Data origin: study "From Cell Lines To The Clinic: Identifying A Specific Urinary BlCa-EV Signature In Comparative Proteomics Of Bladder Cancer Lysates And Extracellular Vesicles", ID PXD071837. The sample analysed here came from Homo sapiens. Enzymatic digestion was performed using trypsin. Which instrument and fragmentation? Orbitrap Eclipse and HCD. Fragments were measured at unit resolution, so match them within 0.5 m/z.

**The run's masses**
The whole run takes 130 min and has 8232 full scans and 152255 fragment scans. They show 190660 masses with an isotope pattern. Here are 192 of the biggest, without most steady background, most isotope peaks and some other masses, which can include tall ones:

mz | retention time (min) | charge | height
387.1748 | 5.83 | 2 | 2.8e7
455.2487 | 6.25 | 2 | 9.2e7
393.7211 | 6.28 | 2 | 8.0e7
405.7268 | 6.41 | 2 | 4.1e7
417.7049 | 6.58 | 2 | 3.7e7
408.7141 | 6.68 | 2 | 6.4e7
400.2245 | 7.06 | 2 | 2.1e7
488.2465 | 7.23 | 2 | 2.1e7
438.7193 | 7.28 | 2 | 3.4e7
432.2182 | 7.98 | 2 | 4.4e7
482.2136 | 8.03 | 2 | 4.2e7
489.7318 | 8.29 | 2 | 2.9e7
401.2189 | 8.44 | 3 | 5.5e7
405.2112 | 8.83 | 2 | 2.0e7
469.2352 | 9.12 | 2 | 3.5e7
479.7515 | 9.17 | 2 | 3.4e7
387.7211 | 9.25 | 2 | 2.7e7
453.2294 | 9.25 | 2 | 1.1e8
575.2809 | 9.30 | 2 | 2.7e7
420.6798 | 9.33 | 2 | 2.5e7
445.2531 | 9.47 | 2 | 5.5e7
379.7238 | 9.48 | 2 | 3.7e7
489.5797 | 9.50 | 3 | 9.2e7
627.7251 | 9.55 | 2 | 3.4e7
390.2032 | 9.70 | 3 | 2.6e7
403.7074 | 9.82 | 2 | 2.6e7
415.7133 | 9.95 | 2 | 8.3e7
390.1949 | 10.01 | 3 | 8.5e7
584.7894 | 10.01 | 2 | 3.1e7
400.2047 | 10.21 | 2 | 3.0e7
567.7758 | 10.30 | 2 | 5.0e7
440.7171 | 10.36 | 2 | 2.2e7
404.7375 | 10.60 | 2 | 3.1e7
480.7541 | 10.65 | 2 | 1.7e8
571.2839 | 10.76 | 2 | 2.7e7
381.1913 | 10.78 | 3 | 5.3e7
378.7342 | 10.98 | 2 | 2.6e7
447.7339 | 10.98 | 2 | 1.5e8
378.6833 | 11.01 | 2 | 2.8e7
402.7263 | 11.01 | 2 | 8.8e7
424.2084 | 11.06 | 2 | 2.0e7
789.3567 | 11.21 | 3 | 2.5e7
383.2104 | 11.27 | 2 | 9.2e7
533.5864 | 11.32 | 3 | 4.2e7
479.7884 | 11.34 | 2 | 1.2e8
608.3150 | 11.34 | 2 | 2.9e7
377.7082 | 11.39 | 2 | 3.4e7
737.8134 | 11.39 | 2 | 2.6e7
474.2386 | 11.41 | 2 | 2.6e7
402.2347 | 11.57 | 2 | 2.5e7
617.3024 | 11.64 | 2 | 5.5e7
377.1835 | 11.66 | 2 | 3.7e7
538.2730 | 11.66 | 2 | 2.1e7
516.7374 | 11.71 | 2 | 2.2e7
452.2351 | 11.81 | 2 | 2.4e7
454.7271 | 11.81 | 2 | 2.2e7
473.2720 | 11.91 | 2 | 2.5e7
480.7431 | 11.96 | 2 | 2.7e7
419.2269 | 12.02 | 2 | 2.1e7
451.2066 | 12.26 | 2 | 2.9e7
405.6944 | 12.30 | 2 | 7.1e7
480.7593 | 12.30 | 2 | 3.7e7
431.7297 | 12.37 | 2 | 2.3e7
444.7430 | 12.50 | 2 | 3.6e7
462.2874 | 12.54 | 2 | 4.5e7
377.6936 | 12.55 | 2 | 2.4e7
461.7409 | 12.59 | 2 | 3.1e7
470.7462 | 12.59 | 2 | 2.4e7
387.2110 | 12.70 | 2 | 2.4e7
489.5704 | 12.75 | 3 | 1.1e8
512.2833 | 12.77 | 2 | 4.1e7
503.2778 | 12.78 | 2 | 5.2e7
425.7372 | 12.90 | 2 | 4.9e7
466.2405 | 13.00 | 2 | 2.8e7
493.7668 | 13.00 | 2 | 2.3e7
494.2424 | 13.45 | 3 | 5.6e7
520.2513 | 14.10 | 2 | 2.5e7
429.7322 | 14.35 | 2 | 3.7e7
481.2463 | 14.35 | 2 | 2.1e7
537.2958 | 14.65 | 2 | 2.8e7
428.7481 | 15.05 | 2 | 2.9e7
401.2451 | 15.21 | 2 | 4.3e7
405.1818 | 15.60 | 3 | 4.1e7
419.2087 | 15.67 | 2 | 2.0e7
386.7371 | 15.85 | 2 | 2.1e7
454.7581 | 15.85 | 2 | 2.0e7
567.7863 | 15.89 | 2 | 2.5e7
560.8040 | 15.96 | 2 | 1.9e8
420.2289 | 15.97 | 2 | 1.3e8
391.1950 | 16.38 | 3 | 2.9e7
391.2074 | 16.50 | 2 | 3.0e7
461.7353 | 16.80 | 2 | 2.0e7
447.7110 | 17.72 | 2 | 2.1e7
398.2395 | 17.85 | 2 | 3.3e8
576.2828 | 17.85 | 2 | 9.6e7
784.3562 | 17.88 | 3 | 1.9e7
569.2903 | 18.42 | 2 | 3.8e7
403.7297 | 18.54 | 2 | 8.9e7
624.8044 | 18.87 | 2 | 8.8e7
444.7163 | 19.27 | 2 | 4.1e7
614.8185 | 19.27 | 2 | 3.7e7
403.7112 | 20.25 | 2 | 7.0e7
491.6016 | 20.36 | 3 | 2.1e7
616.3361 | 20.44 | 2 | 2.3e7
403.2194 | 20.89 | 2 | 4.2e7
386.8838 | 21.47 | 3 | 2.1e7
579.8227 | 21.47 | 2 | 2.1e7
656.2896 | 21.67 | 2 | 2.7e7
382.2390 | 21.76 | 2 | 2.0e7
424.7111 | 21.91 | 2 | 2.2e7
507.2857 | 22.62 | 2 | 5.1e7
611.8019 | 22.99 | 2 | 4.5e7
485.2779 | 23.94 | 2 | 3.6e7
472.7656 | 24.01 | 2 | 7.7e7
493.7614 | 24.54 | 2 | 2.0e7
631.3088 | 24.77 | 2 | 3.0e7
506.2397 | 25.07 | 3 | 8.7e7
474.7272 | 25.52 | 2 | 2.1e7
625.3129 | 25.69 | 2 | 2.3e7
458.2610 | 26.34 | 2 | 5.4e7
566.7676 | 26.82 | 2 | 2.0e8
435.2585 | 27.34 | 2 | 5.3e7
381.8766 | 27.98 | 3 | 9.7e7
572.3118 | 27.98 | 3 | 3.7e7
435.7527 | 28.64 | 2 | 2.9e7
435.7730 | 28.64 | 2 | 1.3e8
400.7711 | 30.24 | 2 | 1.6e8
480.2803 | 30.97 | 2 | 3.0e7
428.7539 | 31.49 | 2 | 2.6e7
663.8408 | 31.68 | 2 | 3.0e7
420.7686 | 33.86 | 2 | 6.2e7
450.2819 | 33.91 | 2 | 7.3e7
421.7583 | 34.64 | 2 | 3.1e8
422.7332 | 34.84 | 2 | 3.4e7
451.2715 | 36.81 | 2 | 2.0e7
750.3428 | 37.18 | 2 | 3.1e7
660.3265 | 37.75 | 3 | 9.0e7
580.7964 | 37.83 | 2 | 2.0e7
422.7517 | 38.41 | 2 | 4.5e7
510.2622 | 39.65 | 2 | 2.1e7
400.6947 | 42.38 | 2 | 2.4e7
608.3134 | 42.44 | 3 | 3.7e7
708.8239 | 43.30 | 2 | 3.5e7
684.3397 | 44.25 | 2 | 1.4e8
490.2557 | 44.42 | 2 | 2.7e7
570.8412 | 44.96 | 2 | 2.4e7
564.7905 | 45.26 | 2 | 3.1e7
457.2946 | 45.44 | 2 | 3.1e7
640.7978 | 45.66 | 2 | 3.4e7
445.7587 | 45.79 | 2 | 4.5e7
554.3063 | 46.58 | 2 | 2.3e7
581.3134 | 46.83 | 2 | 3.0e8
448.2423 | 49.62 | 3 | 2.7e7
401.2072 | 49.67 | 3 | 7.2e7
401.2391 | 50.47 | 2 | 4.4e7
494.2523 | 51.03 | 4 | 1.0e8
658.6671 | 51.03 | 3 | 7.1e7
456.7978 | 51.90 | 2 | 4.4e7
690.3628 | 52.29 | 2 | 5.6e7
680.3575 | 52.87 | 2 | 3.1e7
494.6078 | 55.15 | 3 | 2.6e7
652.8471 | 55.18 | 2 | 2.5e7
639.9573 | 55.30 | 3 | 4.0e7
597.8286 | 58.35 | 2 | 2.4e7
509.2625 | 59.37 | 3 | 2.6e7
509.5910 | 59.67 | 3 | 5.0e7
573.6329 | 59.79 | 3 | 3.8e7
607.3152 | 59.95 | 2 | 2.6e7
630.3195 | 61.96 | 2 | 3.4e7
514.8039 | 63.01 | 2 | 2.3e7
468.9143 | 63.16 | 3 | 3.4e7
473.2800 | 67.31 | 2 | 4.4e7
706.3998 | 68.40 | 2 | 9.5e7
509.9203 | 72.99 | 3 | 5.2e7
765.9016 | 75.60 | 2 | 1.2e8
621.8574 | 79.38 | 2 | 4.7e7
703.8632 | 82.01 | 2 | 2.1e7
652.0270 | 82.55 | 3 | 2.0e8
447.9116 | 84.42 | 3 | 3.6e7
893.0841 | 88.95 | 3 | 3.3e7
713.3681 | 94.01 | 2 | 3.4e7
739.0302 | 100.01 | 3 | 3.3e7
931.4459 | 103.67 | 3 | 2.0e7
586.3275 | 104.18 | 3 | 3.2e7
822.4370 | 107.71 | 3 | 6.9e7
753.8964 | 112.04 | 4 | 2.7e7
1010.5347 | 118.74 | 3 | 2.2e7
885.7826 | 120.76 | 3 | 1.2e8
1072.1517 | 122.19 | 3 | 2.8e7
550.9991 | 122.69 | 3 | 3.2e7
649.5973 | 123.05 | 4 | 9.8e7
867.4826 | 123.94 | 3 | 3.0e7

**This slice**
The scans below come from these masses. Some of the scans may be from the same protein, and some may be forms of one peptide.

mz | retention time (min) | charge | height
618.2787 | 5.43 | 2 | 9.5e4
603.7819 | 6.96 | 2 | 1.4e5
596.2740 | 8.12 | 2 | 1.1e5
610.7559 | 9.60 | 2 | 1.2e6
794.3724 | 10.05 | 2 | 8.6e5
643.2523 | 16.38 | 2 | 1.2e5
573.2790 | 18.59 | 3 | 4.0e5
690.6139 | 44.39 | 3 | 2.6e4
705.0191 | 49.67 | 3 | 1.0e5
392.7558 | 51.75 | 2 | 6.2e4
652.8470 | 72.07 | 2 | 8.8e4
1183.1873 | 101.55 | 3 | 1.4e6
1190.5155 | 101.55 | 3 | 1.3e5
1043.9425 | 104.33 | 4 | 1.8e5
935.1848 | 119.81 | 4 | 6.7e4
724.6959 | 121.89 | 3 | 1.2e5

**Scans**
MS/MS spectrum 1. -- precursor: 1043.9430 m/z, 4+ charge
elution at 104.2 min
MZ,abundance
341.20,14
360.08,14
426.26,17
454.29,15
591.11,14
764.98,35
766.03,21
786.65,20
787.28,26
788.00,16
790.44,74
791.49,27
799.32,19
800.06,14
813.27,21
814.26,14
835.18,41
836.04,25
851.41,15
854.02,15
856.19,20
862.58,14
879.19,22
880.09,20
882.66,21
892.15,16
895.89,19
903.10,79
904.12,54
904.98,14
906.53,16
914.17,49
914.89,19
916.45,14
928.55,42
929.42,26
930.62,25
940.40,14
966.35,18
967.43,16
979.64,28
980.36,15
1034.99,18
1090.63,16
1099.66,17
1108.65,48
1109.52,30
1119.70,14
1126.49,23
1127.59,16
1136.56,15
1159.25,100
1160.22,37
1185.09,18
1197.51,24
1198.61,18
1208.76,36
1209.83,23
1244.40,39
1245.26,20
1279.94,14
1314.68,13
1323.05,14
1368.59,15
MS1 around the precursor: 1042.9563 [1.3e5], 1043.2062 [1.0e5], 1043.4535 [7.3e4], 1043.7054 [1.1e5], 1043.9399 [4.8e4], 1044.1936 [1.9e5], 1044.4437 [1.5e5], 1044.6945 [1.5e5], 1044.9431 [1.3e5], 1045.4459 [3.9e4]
Candidates, best first:
1. LGLGIDEDDPTADDTSAAVTEEMPPLEGDDDTSRMEEVD and a sodium ion in place of a proton (+21.982 Da), position not fixed by the fragments	uncertain, 40%
Peak identities: y8 966.35, y12 1368.59, y16++ 903.10, y19++ 1108.65, y20++ 1159.25, y21++ 1208.76, y22++ 1244.40, y23++ 1279.94, y24++ 1323.05, b4 341.20, b5 454.29, b8 813.27, b11 1126.49, b12 1197.51, b15++ 764.98, b20++ 979.64, b22++ 1119.70, b23++ 1185.09, a5 426.26, b9 or b19++ 928.55, b11 iso1 1127.59, b12 iso1 1198.61

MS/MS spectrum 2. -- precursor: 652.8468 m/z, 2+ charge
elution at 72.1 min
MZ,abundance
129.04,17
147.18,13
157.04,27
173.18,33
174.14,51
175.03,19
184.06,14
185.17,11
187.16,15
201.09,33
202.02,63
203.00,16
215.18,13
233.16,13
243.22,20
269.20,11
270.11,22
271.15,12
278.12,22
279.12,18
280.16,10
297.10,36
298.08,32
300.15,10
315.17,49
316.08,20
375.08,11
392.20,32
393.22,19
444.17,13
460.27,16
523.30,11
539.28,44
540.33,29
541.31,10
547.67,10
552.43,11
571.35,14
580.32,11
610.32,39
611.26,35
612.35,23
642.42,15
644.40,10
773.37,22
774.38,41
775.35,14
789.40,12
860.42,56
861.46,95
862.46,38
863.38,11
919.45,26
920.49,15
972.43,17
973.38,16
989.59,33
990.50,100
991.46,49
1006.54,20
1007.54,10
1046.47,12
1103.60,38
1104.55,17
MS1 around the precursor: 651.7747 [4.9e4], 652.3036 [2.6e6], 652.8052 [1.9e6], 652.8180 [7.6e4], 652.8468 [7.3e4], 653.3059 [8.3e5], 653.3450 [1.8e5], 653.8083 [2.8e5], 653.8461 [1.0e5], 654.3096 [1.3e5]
Candidates, best first:
1. NSPSLFSKEAPK	favoured, 70%
Peak identities: y1 147.18, y3 315.17, y4 444.17, y8 919.45, y8++ 460.27, y9 1006.54, y10 1103.60, y10++ 552.43, b2 202.02, b8 861.46, b9 990.50, y1-H2O 129.04, y3-H2O 297.10, y7-NH3 789.40, b2-H2O 184.06, b9-H2O 972.43, a2 174.14, b8 iso1 862.46, y8 iso1 920.49, b9 iso1 991.46, y9 iso1 1007.54, y10 iso1 1104.55

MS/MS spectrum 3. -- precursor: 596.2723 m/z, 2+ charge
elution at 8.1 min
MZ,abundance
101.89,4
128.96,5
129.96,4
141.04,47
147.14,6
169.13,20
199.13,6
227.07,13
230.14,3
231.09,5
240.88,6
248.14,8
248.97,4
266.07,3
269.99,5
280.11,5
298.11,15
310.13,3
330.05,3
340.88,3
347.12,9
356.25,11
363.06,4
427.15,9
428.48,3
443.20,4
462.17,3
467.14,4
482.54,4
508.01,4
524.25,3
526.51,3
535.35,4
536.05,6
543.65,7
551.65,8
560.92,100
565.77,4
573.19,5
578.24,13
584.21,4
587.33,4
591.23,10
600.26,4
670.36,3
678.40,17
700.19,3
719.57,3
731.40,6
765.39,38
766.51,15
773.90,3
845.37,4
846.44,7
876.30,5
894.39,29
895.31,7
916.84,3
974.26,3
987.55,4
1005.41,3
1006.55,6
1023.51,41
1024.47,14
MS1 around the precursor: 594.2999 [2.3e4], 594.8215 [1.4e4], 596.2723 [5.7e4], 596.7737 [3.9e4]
Candidates, best first:
1. APEESSEDVTK	secure, 99%
Peak identities: y1 147.14, y2 248.14, y3 347.12, y4 462.17, y5 591.23, y6 678.40, y7 765.39, y8 894.39, y9 1023.51, y10++ 560.92, b2 169.13, b3 298.11, b4 427.15, b8 845.37, y2-H2O 230.14, y2-NH3 231.09, y8-H2O 876.30, y9-H2O 1005.41, y10-H2O++ 551.65, b3-H2O 280.11, a2 141.04, p-H2O++ 587.33, y7 iso1 766.51, y8 iso1 895.31, y9 iso1 1024.47

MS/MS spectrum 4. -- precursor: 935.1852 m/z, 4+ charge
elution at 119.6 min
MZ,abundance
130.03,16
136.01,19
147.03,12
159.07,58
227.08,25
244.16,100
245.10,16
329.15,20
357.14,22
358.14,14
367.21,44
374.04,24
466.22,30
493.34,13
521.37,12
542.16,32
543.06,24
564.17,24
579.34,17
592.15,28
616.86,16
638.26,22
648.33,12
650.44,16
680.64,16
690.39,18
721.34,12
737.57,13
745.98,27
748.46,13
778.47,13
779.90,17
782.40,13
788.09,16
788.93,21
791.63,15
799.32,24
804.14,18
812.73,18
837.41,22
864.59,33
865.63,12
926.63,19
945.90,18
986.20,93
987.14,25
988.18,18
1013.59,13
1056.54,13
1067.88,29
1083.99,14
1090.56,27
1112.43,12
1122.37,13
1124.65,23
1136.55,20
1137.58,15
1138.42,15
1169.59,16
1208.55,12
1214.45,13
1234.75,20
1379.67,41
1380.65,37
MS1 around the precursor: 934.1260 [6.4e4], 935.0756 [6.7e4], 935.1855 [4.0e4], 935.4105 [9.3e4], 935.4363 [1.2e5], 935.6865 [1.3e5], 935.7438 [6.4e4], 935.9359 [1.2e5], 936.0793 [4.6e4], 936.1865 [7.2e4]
Candidates, best first:
1. YPVKPEEMDWSELYPEFFAPLTQNQSHDDPK	probable, 90%
Peak identities: y1 147.03, y2 244.16, y10 1169.59, y12 1379.67, y12++ 690.39, y17++ 986.20, y18++ 1067.88, b10++ 638.26, y1-NH3 130.03, y2-NH3 227.08, imm Y 136.01, imm W 159.07, y12 iso1 1380.65

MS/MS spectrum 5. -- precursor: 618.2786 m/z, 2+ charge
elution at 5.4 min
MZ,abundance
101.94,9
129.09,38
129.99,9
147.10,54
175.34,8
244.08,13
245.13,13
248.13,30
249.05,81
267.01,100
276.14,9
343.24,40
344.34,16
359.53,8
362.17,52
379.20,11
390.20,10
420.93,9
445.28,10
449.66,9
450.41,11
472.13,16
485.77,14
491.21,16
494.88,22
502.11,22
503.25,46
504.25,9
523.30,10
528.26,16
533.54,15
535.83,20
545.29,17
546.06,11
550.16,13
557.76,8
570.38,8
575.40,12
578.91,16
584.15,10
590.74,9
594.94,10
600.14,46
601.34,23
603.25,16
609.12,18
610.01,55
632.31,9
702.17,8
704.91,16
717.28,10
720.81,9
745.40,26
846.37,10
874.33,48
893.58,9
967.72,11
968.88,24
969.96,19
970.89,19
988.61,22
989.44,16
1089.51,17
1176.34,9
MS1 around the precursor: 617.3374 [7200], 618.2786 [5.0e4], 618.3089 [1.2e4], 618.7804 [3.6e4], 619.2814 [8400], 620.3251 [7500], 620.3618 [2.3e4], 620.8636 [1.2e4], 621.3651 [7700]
Candidates, best first:
1. RADSGEEENTK	secure, 99%
Peak identities: y1 147.10, y2 248.13, y3 362.17, y4 491.21, b3 343.24, b7 745.40, b8 874.33, b9++ 494.88, b10 1089.51, y5-NH3 603.25, a8 846.37, a1 or y1-H2O 129.09

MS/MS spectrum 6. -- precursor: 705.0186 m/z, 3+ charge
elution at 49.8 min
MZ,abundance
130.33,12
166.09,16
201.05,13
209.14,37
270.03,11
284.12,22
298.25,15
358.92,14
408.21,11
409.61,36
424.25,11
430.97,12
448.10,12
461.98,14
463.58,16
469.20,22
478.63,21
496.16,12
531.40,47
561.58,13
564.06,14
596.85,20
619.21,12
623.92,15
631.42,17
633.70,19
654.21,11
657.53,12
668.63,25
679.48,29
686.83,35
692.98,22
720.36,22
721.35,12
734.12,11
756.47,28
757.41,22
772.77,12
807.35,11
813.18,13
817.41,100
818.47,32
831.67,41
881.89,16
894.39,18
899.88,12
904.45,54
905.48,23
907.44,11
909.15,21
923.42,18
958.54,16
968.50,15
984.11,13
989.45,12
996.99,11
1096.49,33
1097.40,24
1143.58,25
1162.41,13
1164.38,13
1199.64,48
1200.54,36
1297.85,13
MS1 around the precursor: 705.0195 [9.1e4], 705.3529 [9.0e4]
Candidates, best first:
1. KPGDASSLPDAGLSPGSQVDSK	probable, 90%
Peak identities: y4 448.10, y7 720.36, y8 817.41, y9 904.45, y14++ 679.48, b5 469.20, b8 756.47, b10 968.50, b12 1096.49, b2-NH3 209.14, b21++ or y21-H2O++ 984.11, y7 iso1 721.35, y8 iso1 818.47, y9 iso1 905.48, b12 iso1 1097.40

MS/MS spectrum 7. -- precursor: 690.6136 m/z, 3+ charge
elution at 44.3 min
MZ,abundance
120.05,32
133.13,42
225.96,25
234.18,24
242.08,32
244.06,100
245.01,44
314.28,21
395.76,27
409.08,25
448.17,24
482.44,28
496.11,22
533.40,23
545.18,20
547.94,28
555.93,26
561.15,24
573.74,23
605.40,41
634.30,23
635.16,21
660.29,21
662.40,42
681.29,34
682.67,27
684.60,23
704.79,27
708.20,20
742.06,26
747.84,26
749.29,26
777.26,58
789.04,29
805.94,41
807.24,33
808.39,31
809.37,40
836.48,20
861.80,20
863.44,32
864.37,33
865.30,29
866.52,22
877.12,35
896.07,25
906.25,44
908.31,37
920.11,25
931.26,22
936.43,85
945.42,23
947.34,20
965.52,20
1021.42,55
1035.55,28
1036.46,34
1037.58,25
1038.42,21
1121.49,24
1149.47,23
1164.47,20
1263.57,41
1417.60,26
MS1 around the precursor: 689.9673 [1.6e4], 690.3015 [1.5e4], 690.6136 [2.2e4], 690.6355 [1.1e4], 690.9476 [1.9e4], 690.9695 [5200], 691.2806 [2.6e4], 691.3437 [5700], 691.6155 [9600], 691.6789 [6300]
Candidates, best first:
1. C(cam)TFC(cam)HTEVEEDESAMPK	secure, 99%
Peak identities: y2 244.06, y5 533.40, y6 662.40, y7 777.26, y8 906.25, y11 1263.57, y12++ 682.67, b3 409.08, b6 807.24, b7 936.43, b9 1164.47, b11++ 704.79, y15-H2O++ 896.07, b9-H2O++ 573.74, a1 133.13, a2 234.18, y9 or b8 1035.55, p-H2O+++ 684.60, imm F 120.05

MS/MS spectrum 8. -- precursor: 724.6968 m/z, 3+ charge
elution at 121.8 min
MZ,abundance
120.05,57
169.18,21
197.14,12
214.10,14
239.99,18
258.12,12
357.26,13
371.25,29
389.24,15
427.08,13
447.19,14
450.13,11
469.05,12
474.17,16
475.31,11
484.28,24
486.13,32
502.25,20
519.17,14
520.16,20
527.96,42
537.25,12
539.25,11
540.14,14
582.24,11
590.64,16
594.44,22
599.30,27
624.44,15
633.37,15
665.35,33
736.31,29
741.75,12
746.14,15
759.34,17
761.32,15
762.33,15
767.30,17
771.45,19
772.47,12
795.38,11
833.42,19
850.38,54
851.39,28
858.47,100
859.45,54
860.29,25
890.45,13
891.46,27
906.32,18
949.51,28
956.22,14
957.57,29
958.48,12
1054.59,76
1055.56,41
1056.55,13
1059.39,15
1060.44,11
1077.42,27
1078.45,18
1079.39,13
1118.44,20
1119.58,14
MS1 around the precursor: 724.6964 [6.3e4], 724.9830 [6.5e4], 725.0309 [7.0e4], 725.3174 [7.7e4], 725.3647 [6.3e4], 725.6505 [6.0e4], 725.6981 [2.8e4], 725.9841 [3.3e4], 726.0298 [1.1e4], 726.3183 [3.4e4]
Candidates, best first:
1. MGMSIIEQLDPVSFSNYLK	secure, 99%
Peak identities: y4 537.25, y5 624.44, y6 771.45, y7 858.47, y8 957.57, y9 1054.59, y9++ 527.96, b5 520.16, b6 633.37, b8 890.45, b11-H2O++ 599.30, b5-H2O or b9++ 502.25, imm F 120.05, y6 iso1 772.47, y7 iso1 859.45, y8 iso1 958.48, y9 iso1 1055.56

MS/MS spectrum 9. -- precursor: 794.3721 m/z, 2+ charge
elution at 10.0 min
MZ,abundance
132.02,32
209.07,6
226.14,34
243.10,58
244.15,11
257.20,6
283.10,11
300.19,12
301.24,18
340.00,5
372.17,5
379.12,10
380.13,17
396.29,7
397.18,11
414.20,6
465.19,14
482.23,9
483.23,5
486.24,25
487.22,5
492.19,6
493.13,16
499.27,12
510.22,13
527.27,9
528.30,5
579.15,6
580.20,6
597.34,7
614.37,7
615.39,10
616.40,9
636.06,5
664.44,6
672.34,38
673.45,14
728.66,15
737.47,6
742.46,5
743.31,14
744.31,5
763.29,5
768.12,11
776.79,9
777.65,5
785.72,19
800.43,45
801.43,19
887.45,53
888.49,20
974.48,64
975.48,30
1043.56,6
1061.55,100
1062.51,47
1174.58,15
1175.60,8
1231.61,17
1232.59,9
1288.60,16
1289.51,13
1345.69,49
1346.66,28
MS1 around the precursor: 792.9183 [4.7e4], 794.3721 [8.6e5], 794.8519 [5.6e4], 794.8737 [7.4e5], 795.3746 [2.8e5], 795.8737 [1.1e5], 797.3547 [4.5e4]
Candidates, best first:
1. NQGGGLSSSGAGEGQGPK	secure, 99%
Peak identities: y2 244.15, y3 301.24, y5 486.24, y6 615.39, y7 672.34, y8 743.31, y9 800.43, y10 887.45, y11 974.48, y12 1061.55, y13 1174.58, y14 1231.61, y15 1288.60, y16 1345.69, y17++ 737.47, b2 243.10, b3 300.19, b5 414.20, b6 527.27, b7 614.37, y12-H2O 1043.56, y16-H2O++ 664.44, b3-NH3 283.10, b4-NH3 340.00, b5-H2O 396.29, b5-NH3 397.18, b6-NH3 510.22, a6 499.27, y2-H2O or b2-NH3 226.14, p-H2O++ 785.72, y5 iso1 487.22, y7 iso1 673.45, y8 iso1 744.31, y9 iso1 801.43, y10 iso1 888.49, y11 iso1 975.48, y12 iso1 1062.51, y13 iso1 1175.60, y14 iso1 1232.59, y15 iso1 1289.51, y16 iso1 1346.66

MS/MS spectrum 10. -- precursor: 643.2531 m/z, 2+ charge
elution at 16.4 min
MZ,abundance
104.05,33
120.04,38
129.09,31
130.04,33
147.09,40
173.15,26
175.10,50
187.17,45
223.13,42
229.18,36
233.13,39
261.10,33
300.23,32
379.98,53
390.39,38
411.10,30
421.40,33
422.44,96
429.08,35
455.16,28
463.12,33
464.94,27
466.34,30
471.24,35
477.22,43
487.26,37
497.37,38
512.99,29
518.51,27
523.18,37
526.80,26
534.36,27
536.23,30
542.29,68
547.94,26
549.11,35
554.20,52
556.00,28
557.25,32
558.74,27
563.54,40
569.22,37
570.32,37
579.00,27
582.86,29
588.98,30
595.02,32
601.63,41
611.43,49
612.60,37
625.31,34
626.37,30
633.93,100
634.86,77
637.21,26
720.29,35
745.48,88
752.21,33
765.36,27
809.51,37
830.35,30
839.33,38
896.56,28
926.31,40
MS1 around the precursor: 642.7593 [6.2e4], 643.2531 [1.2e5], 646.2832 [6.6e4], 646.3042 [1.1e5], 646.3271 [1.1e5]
Candidates, best first:
1. IDMSSN(deam)NGC(cam)MR	uncertain, 55%
2. IDMSSNN(deam)GC(cam)MR	uncertain, 45%
Localization is not certain.
Peak identities (top candidate): y1 175.10, y3 466.34, y4 523.18, y5 637.21, y6 752.21, y7 839.33, y8 926.31, b2 229.18, b5 534.36, imm M 104.05

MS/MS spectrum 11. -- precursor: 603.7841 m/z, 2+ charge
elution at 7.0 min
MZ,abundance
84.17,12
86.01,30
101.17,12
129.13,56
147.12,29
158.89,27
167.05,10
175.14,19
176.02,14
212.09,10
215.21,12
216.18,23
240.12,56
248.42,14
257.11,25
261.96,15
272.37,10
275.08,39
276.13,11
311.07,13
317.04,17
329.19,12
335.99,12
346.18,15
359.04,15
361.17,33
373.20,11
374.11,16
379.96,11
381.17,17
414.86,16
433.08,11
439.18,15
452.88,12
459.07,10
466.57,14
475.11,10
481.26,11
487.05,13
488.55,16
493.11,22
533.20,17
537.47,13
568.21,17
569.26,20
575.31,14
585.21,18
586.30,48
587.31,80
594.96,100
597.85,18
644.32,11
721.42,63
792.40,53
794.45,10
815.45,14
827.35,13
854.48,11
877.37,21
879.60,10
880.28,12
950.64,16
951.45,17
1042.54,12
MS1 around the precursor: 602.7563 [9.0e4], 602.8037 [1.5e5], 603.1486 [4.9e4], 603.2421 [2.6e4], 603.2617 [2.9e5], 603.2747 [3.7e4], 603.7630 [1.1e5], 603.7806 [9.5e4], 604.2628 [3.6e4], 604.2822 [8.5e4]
Candidates, best first:
1. QQASASTDGVDK	secure, 99%
Peak identities: y1 147.12, y3 361.17, y5 533.20, y7 721.42, y8 792.40, b2 257.11, y1-H2O 129.13, b2-NH3 240.12, b3-NH3 311.07, p-H2O++ 594.96

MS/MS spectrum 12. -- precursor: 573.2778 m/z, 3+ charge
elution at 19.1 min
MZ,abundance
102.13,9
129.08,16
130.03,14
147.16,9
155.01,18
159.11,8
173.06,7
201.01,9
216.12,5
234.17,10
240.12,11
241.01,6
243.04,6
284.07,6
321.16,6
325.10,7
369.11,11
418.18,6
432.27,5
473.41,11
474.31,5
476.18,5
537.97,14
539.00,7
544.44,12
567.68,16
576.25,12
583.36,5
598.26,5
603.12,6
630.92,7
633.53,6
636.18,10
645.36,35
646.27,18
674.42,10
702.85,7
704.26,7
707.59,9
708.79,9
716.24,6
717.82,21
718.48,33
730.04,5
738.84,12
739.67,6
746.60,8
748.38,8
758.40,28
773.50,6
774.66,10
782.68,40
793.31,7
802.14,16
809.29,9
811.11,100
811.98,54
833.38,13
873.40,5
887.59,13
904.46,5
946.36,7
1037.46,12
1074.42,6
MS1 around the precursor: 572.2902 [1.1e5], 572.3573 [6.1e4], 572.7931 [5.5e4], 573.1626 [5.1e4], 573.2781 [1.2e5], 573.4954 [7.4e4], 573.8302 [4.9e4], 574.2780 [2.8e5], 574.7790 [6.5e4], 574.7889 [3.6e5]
Candidates, best first:
1. PGESSGEGLRPQMASSK	secure, 99%
Peak identities: y1 147.16, y2 234.17, y3 321.16, y7 748.38, y8 904.46, y10 1074.42, y10++ 537.97, y12++ 630.92, y13++ 674.42, y14++ 717.82, y15++ 782.68, y16++ 811.11, b2 155.01, b3 284.07, b12++ 598.26, y1-H2O 129.08, y2-H2O 216.12, y15-H2O++ 773.50

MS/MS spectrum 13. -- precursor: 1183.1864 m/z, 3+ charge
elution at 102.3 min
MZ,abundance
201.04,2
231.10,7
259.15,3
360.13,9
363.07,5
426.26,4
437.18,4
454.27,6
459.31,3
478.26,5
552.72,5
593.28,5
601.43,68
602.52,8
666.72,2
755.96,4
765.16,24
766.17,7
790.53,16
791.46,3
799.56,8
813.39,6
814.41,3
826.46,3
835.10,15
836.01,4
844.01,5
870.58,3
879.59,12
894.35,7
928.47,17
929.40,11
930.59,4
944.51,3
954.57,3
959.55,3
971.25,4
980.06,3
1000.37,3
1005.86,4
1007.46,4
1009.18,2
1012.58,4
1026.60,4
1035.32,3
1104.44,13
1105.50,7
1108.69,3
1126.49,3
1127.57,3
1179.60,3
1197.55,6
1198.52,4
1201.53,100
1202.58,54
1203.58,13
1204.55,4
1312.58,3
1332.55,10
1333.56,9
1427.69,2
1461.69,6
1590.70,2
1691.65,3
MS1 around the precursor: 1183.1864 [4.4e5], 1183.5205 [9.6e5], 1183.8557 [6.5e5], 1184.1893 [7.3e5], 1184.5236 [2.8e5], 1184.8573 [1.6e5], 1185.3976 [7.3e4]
Candidates, best first:
1. LGLGIDEDDPTADDTSAAVTEEMPPLEGDDDTSR	secure, 99%
Peak identities: y3 363.07, y4 478.26, y5 593.28, y7 765.16, y8 894.35, y10 1104.44, y10++ 552.72, y11 1201.53, y11++ 601.43, y12 1332.55, y13 1461.69, y14 1590.70, y15 1691.65, b5 454.27, b8 813.39, b9 928.47, b11 1126.49, b12 1197.55, b13 1312.58, b14 1427.69, b17++ 844.01, b18++ 879.59, b12-H2O 1179.60, b17-H2O++ 835.10, a5 426.26, y7 iso1 766.17, b8 iso1 814.41, b9 iso1 929.40, y10 iso1 1105.50, b11 iso1 1127.57, b12 iso1 1198.52, y11 iso1 1202.58, y12 iso1 1333.56

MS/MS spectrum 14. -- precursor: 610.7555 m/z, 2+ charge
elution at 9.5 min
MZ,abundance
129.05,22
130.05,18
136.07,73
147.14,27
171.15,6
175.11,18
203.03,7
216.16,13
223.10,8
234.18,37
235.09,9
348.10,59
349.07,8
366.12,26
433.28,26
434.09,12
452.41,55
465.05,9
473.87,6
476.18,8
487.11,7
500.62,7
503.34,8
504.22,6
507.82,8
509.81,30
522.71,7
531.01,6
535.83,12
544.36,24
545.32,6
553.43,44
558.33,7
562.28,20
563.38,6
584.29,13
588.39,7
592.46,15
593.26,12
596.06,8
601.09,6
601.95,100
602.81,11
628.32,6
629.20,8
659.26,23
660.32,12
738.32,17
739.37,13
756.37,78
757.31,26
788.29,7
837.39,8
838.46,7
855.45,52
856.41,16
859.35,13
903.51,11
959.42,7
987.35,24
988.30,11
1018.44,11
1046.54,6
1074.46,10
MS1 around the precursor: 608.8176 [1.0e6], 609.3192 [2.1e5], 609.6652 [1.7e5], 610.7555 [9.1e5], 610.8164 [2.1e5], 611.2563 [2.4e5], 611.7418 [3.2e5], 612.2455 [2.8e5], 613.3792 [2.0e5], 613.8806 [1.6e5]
Candidates, best first:
1. NHEMFEGNDK	probable, 95%
Peak identities: y1 147.14, y4 433.28, y5 562.28, b5 659.26, b6 788.29, b8 959.42, b9 1074.46, y1-H2O 129.05, y5-H2O 544.36, b2-H2O 234.18, p-H2O++ 601.95, y5 iso1 563.38, b5 iso1 660.32

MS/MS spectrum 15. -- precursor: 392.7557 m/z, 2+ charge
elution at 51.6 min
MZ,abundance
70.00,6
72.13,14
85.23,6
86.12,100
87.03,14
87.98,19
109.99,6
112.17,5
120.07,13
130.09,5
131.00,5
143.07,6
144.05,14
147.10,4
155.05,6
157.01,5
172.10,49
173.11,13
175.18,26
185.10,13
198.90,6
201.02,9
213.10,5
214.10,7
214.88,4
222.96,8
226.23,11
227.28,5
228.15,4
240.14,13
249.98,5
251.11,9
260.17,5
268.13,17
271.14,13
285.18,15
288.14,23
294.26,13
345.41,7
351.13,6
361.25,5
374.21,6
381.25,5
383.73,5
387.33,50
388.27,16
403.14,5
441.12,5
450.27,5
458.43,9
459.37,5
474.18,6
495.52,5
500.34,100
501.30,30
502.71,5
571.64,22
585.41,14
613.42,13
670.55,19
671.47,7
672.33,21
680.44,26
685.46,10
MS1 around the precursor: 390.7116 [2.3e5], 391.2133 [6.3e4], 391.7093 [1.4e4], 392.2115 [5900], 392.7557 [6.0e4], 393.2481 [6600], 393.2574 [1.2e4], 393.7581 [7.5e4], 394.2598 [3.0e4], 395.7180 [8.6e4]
Candidates, best first:
1. NGLLVIR	secure, 99%
Peak identities: y1 175.18, y2 288.14, y3 387.33, y4 500.34, y5 613.42, y6 670.55, b2 172.10, b3 285.18, b2-NH3 155.05, b3-NH3 268.13, b4-NH3 381.25, a2 144.05, p-H2O++ 383.73, imm V 72.13, imm L/I 86.12, y3 iso1 388.27, y4 iso1 501.30, y6 iso1 671.47

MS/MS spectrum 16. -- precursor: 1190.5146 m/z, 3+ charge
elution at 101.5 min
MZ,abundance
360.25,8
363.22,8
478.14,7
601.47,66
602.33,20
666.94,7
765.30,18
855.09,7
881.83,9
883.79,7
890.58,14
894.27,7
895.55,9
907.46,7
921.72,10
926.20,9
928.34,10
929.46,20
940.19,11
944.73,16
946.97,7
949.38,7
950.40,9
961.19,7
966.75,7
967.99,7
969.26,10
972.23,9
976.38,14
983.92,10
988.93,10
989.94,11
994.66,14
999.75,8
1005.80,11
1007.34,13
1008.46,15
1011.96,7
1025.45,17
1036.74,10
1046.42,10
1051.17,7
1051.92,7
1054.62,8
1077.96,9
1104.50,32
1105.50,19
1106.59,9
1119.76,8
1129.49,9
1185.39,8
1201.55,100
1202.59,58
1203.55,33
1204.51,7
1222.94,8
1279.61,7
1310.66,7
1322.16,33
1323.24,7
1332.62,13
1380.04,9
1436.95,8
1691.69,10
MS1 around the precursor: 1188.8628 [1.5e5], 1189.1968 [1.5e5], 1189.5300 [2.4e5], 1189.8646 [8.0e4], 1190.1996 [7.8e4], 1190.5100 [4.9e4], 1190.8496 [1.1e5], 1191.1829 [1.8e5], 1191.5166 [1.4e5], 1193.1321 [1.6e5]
Candidates, best first:
1. LGLGIDEDDPTADDTSAAVTEEMPPLEGDDDTSR plus a sodium ion in place of a proton (+21.982 Da), site not determined	uncertain, 40%
Peak identities: y3 363.22, y4 478.14, y7 765.30, y8 894.27, y9 1007.34, y10 1104.50, y11 1201.55, y11++ 601.47, y12 1332.62, y12++ 666.94, y15 1691.69, b9 928.34, b10 1025.45, b17++ 855.09, b18++ 890.58, b19++ 940.19, b22++ 1119.76, b23++ 1185.39, y20-H2O++ 1051.92, b10-NH3 1008.46, b18-H2O++ or b18-NH3++ 881.83, b21-H2O++ or b21-NH3++ 1046.42, y10 iso1 1105.50, y11 iso1 1202.59

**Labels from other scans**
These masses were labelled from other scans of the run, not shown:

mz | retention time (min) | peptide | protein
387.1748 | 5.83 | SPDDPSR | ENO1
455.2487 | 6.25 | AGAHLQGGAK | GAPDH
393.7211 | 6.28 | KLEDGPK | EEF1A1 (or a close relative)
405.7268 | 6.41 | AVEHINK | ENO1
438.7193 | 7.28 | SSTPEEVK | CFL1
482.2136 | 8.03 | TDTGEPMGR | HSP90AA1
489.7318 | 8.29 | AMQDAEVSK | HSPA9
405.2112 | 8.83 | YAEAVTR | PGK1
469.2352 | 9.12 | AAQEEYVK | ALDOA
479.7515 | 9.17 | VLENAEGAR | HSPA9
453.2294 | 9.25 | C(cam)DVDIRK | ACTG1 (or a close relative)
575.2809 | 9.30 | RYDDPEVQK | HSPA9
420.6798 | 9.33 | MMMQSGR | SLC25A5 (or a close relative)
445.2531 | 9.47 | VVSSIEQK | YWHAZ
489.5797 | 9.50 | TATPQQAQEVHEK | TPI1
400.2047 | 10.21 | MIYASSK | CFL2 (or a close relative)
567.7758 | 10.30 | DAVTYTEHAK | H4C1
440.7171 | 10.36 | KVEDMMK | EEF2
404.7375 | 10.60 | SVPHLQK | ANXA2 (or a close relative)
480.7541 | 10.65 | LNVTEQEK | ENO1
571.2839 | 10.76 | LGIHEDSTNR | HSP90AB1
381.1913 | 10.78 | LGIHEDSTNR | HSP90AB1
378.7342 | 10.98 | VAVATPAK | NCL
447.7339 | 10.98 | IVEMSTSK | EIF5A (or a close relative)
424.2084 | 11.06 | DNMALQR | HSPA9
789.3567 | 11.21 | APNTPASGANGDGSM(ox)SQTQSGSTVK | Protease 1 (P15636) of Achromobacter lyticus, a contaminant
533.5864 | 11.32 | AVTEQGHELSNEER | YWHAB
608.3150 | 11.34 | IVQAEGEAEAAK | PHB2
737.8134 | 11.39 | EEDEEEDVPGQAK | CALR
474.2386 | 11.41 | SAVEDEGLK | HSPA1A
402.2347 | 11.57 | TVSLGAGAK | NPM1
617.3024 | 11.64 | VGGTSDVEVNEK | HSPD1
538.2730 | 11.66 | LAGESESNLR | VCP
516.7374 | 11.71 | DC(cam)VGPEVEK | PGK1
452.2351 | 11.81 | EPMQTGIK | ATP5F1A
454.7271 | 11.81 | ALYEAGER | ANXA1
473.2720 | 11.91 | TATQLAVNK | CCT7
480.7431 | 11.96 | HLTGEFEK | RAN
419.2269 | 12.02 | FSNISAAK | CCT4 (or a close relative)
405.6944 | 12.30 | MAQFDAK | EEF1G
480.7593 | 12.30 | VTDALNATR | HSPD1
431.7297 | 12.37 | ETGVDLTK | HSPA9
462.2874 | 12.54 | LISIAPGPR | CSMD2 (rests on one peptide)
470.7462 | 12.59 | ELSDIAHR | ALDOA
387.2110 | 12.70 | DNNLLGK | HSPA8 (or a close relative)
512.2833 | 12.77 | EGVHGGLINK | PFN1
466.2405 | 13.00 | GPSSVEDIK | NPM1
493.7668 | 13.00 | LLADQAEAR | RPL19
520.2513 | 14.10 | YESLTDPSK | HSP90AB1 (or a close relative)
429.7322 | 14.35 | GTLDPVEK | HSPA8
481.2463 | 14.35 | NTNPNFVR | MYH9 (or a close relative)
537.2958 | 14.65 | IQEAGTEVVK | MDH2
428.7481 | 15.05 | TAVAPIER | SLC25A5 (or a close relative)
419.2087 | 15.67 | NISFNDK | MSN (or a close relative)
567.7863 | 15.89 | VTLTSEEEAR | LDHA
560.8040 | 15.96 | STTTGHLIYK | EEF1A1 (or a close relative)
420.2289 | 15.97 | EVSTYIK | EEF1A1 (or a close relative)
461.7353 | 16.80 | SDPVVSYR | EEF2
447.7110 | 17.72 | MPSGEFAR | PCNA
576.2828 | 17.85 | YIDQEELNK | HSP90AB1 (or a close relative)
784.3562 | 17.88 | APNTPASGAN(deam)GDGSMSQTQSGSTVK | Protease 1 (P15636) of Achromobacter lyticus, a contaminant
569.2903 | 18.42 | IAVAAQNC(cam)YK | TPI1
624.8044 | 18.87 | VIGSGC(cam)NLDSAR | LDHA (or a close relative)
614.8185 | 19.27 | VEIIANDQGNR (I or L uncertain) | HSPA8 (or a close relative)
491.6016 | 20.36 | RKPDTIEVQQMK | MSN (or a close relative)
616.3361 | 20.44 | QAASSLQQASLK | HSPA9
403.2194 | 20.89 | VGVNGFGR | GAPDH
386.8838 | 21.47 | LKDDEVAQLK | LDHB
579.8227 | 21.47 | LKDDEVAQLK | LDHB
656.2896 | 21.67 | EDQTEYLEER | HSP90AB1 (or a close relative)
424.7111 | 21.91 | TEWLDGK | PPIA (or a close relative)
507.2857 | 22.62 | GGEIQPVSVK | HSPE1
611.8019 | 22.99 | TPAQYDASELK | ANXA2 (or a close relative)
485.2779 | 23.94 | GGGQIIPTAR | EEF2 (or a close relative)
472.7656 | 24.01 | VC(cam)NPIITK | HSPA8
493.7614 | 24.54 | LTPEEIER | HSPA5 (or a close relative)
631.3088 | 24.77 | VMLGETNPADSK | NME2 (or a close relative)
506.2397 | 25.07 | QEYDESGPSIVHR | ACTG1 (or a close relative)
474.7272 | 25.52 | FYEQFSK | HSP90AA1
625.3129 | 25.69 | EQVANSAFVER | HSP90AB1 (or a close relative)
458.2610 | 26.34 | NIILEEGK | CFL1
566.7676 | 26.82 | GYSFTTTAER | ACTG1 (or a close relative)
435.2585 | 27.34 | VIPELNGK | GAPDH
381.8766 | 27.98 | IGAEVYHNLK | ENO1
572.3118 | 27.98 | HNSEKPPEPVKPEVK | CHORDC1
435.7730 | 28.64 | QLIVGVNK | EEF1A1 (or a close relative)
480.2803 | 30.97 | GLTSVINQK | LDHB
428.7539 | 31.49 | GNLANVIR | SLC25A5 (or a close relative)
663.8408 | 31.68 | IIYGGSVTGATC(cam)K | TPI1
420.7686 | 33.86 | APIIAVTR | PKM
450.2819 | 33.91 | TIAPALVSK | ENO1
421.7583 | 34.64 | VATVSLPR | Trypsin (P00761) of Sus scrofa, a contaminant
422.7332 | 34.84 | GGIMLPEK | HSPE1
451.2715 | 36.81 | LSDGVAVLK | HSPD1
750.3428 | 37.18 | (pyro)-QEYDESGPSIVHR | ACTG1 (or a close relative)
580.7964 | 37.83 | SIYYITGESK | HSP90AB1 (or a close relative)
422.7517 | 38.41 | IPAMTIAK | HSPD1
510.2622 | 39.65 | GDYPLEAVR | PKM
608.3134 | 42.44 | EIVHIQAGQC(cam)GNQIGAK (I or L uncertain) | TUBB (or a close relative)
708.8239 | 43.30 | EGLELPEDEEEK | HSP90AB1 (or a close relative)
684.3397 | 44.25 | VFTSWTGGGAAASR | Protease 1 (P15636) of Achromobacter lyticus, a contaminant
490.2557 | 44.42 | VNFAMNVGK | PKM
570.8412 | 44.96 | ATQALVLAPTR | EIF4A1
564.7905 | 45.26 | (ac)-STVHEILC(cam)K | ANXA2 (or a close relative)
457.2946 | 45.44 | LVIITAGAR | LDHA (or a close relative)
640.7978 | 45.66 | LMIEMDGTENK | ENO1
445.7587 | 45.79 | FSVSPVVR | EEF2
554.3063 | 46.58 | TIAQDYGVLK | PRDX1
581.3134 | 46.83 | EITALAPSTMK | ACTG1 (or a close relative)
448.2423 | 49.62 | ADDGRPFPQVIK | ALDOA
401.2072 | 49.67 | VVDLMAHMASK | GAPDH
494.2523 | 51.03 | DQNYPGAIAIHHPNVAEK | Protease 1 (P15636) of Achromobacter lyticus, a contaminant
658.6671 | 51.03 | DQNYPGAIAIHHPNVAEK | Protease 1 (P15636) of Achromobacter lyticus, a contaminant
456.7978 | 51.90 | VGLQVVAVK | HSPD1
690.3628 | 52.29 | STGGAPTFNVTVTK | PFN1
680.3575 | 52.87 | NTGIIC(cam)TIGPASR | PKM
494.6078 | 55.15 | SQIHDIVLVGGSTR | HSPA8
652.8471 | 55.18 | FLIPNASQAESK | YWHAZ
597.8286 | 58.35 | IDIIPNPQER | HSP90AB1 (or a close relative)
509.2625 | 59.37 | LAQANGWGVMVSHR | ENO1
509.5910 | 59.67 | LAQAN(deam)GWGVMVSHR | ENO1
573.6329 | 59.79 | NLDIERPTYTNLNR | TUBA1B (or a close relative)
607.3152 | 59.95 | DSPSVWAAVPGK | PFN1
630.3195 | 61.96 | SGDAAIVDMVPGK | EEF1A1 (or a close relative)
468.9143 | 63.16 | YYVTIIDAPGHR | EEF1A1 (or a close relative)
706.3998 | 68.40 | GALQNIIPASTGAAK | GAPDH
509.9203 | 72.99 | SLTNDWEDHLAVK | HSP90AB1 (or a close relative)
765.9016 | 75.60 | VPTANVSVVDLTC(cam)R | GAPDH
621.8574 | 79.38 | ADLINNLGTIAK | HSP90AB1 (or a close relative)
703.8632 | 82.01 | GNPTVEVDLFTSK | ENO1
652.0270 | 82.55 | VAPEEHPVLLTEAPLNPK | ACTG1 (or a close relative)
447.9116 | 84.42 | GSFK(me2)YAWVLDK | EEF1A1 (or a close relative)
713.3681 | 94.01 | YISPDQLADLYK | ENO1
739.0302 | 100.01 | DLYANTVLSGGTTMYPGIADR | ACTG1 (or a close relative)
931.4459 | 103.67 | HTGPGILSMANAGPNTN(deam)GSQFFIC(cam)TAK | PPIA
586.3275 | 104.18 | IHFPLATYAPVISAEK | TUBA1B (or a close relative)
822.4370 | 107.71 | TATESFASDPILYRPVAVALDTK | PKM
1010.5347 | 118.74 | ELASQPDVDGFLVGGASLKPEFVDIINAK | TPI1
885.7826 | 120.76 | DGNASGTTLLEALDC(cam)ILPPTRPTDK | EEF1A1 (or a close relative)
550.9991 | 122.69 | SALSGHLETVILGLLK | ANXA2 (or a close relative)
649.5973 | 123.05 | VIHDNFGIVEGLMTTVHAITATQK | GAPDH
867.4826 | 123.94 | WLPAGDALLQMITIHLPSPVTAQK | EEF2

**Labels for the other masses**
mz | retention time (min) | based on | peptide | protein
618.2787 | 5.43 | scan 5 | RADSGEEENTK | PBDC1
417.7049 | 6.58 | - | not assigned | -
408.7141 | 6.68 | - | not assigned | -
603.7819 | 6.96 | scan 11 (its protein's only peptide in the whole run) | QQASASTDGVDK | ATRX (rests on one peptide)
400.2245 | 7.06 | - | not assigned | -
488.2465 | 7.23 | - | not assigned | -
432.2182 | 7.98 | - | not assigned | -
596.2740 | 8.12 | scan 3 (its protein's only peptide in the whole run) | APEESSEDVTK | DCAF6 (rests on one peptide)
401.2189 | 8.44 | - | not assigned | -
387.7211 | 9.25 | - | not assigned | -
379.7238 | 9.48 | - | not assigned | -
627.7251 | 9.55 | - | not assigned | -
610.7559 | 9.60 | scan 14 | NHEMFEGNDK | GRIA4
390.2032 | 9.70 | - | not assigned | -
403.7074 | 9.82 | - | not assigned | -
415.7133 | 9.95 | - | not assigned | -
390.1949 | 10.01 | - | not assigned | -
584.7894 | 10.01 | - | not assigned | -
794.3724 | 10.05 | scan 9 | NQGGGLSSSGAGEGQGPK | EPRS1
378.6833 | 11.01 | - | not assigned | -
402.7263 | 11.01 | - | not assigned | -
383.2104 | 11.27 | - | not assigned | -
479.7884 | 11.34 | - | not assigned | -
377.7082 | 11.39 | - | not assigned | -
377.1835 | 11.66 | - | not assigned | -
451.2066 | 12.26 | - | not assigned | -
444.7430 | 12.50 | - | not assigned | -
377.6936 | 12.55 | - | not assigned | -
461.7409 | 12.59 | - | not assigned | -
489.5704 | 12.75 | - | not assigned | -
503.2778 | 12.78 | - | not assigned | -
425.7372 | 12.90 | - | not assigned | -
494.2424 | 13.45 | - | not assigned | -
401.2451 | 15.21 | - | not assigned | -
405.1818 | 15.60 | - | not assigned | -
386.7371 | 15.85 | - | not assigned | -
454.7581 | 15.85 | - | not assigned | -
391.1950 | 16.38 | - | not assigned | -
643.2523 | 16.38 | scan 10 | IDMSSN(deam)NGC(cam)MR (site uncertain) | EPRS1
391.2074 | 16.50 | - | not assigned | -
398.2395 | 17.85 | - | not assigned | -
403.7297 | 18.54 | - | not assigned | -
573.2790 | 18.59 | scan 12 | PGESSGEGLRPQMASSK | MED1
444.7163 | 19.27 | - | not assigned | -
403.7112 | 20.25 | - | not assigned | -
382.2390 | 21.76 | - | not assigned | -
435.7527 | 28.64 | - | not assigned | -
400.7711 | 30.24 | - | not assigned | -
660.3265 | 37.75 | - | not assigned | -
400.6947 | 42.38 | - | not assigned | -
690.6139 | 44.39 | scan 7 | C(cam)TFC(cam)HTEVEEDESAMPK | GTF2E1
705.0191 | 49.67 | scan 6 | KPGDASSLPDAGLSPGSQVDSK | MYO9B
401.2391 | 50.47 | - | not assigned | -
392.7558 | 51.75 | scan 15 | NGLLVIR | NXN
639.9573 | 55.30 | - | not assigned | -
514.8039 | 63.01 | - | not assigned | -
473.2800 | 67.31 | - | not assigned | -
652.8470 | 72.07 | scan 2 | NSPSLFSKEAPK (uncertain) | -
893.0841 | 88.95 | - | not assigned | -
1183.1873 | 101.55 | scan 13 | LGLGIDEDDPTADDTSAAVTEEMPPLEGDDDTSR | HSP90AA1
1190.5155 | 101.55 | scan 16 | LGLGIDEDDPTADDTSAAVTEEMPPLEGDDDTSR plus a sodium ion in place of a proton (+21.982 Da), site not determined (only a guess) | HSP90AA1, if the peptide is right
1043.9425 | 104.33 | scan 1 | LGLGIDEDDPTADDTSAAVTEEMPPLEGDDDTSRMEEVD with a sodium ion in place of a proton (+21.982 Da); the site is not settled (only a guess) | HSP90AA1, if the peptide is right
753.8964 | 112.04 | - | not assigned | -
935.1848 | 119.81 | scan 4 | YPVKPEEMDWSELYPEFFAPLTQNQSHDDPK | METTL1
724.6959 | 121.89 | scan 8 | MGMSIIEQLDPVSFSNYLK | MEMO1
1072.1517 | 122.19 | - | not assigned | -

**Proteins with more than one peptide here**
- Scans 9 and 10: 2 peptides of Bifunctional glutamate/proline--tRNA ligase (EPRS1, P07814). These scans cover residues 342-352 and 992-1009 of its 1512 residues.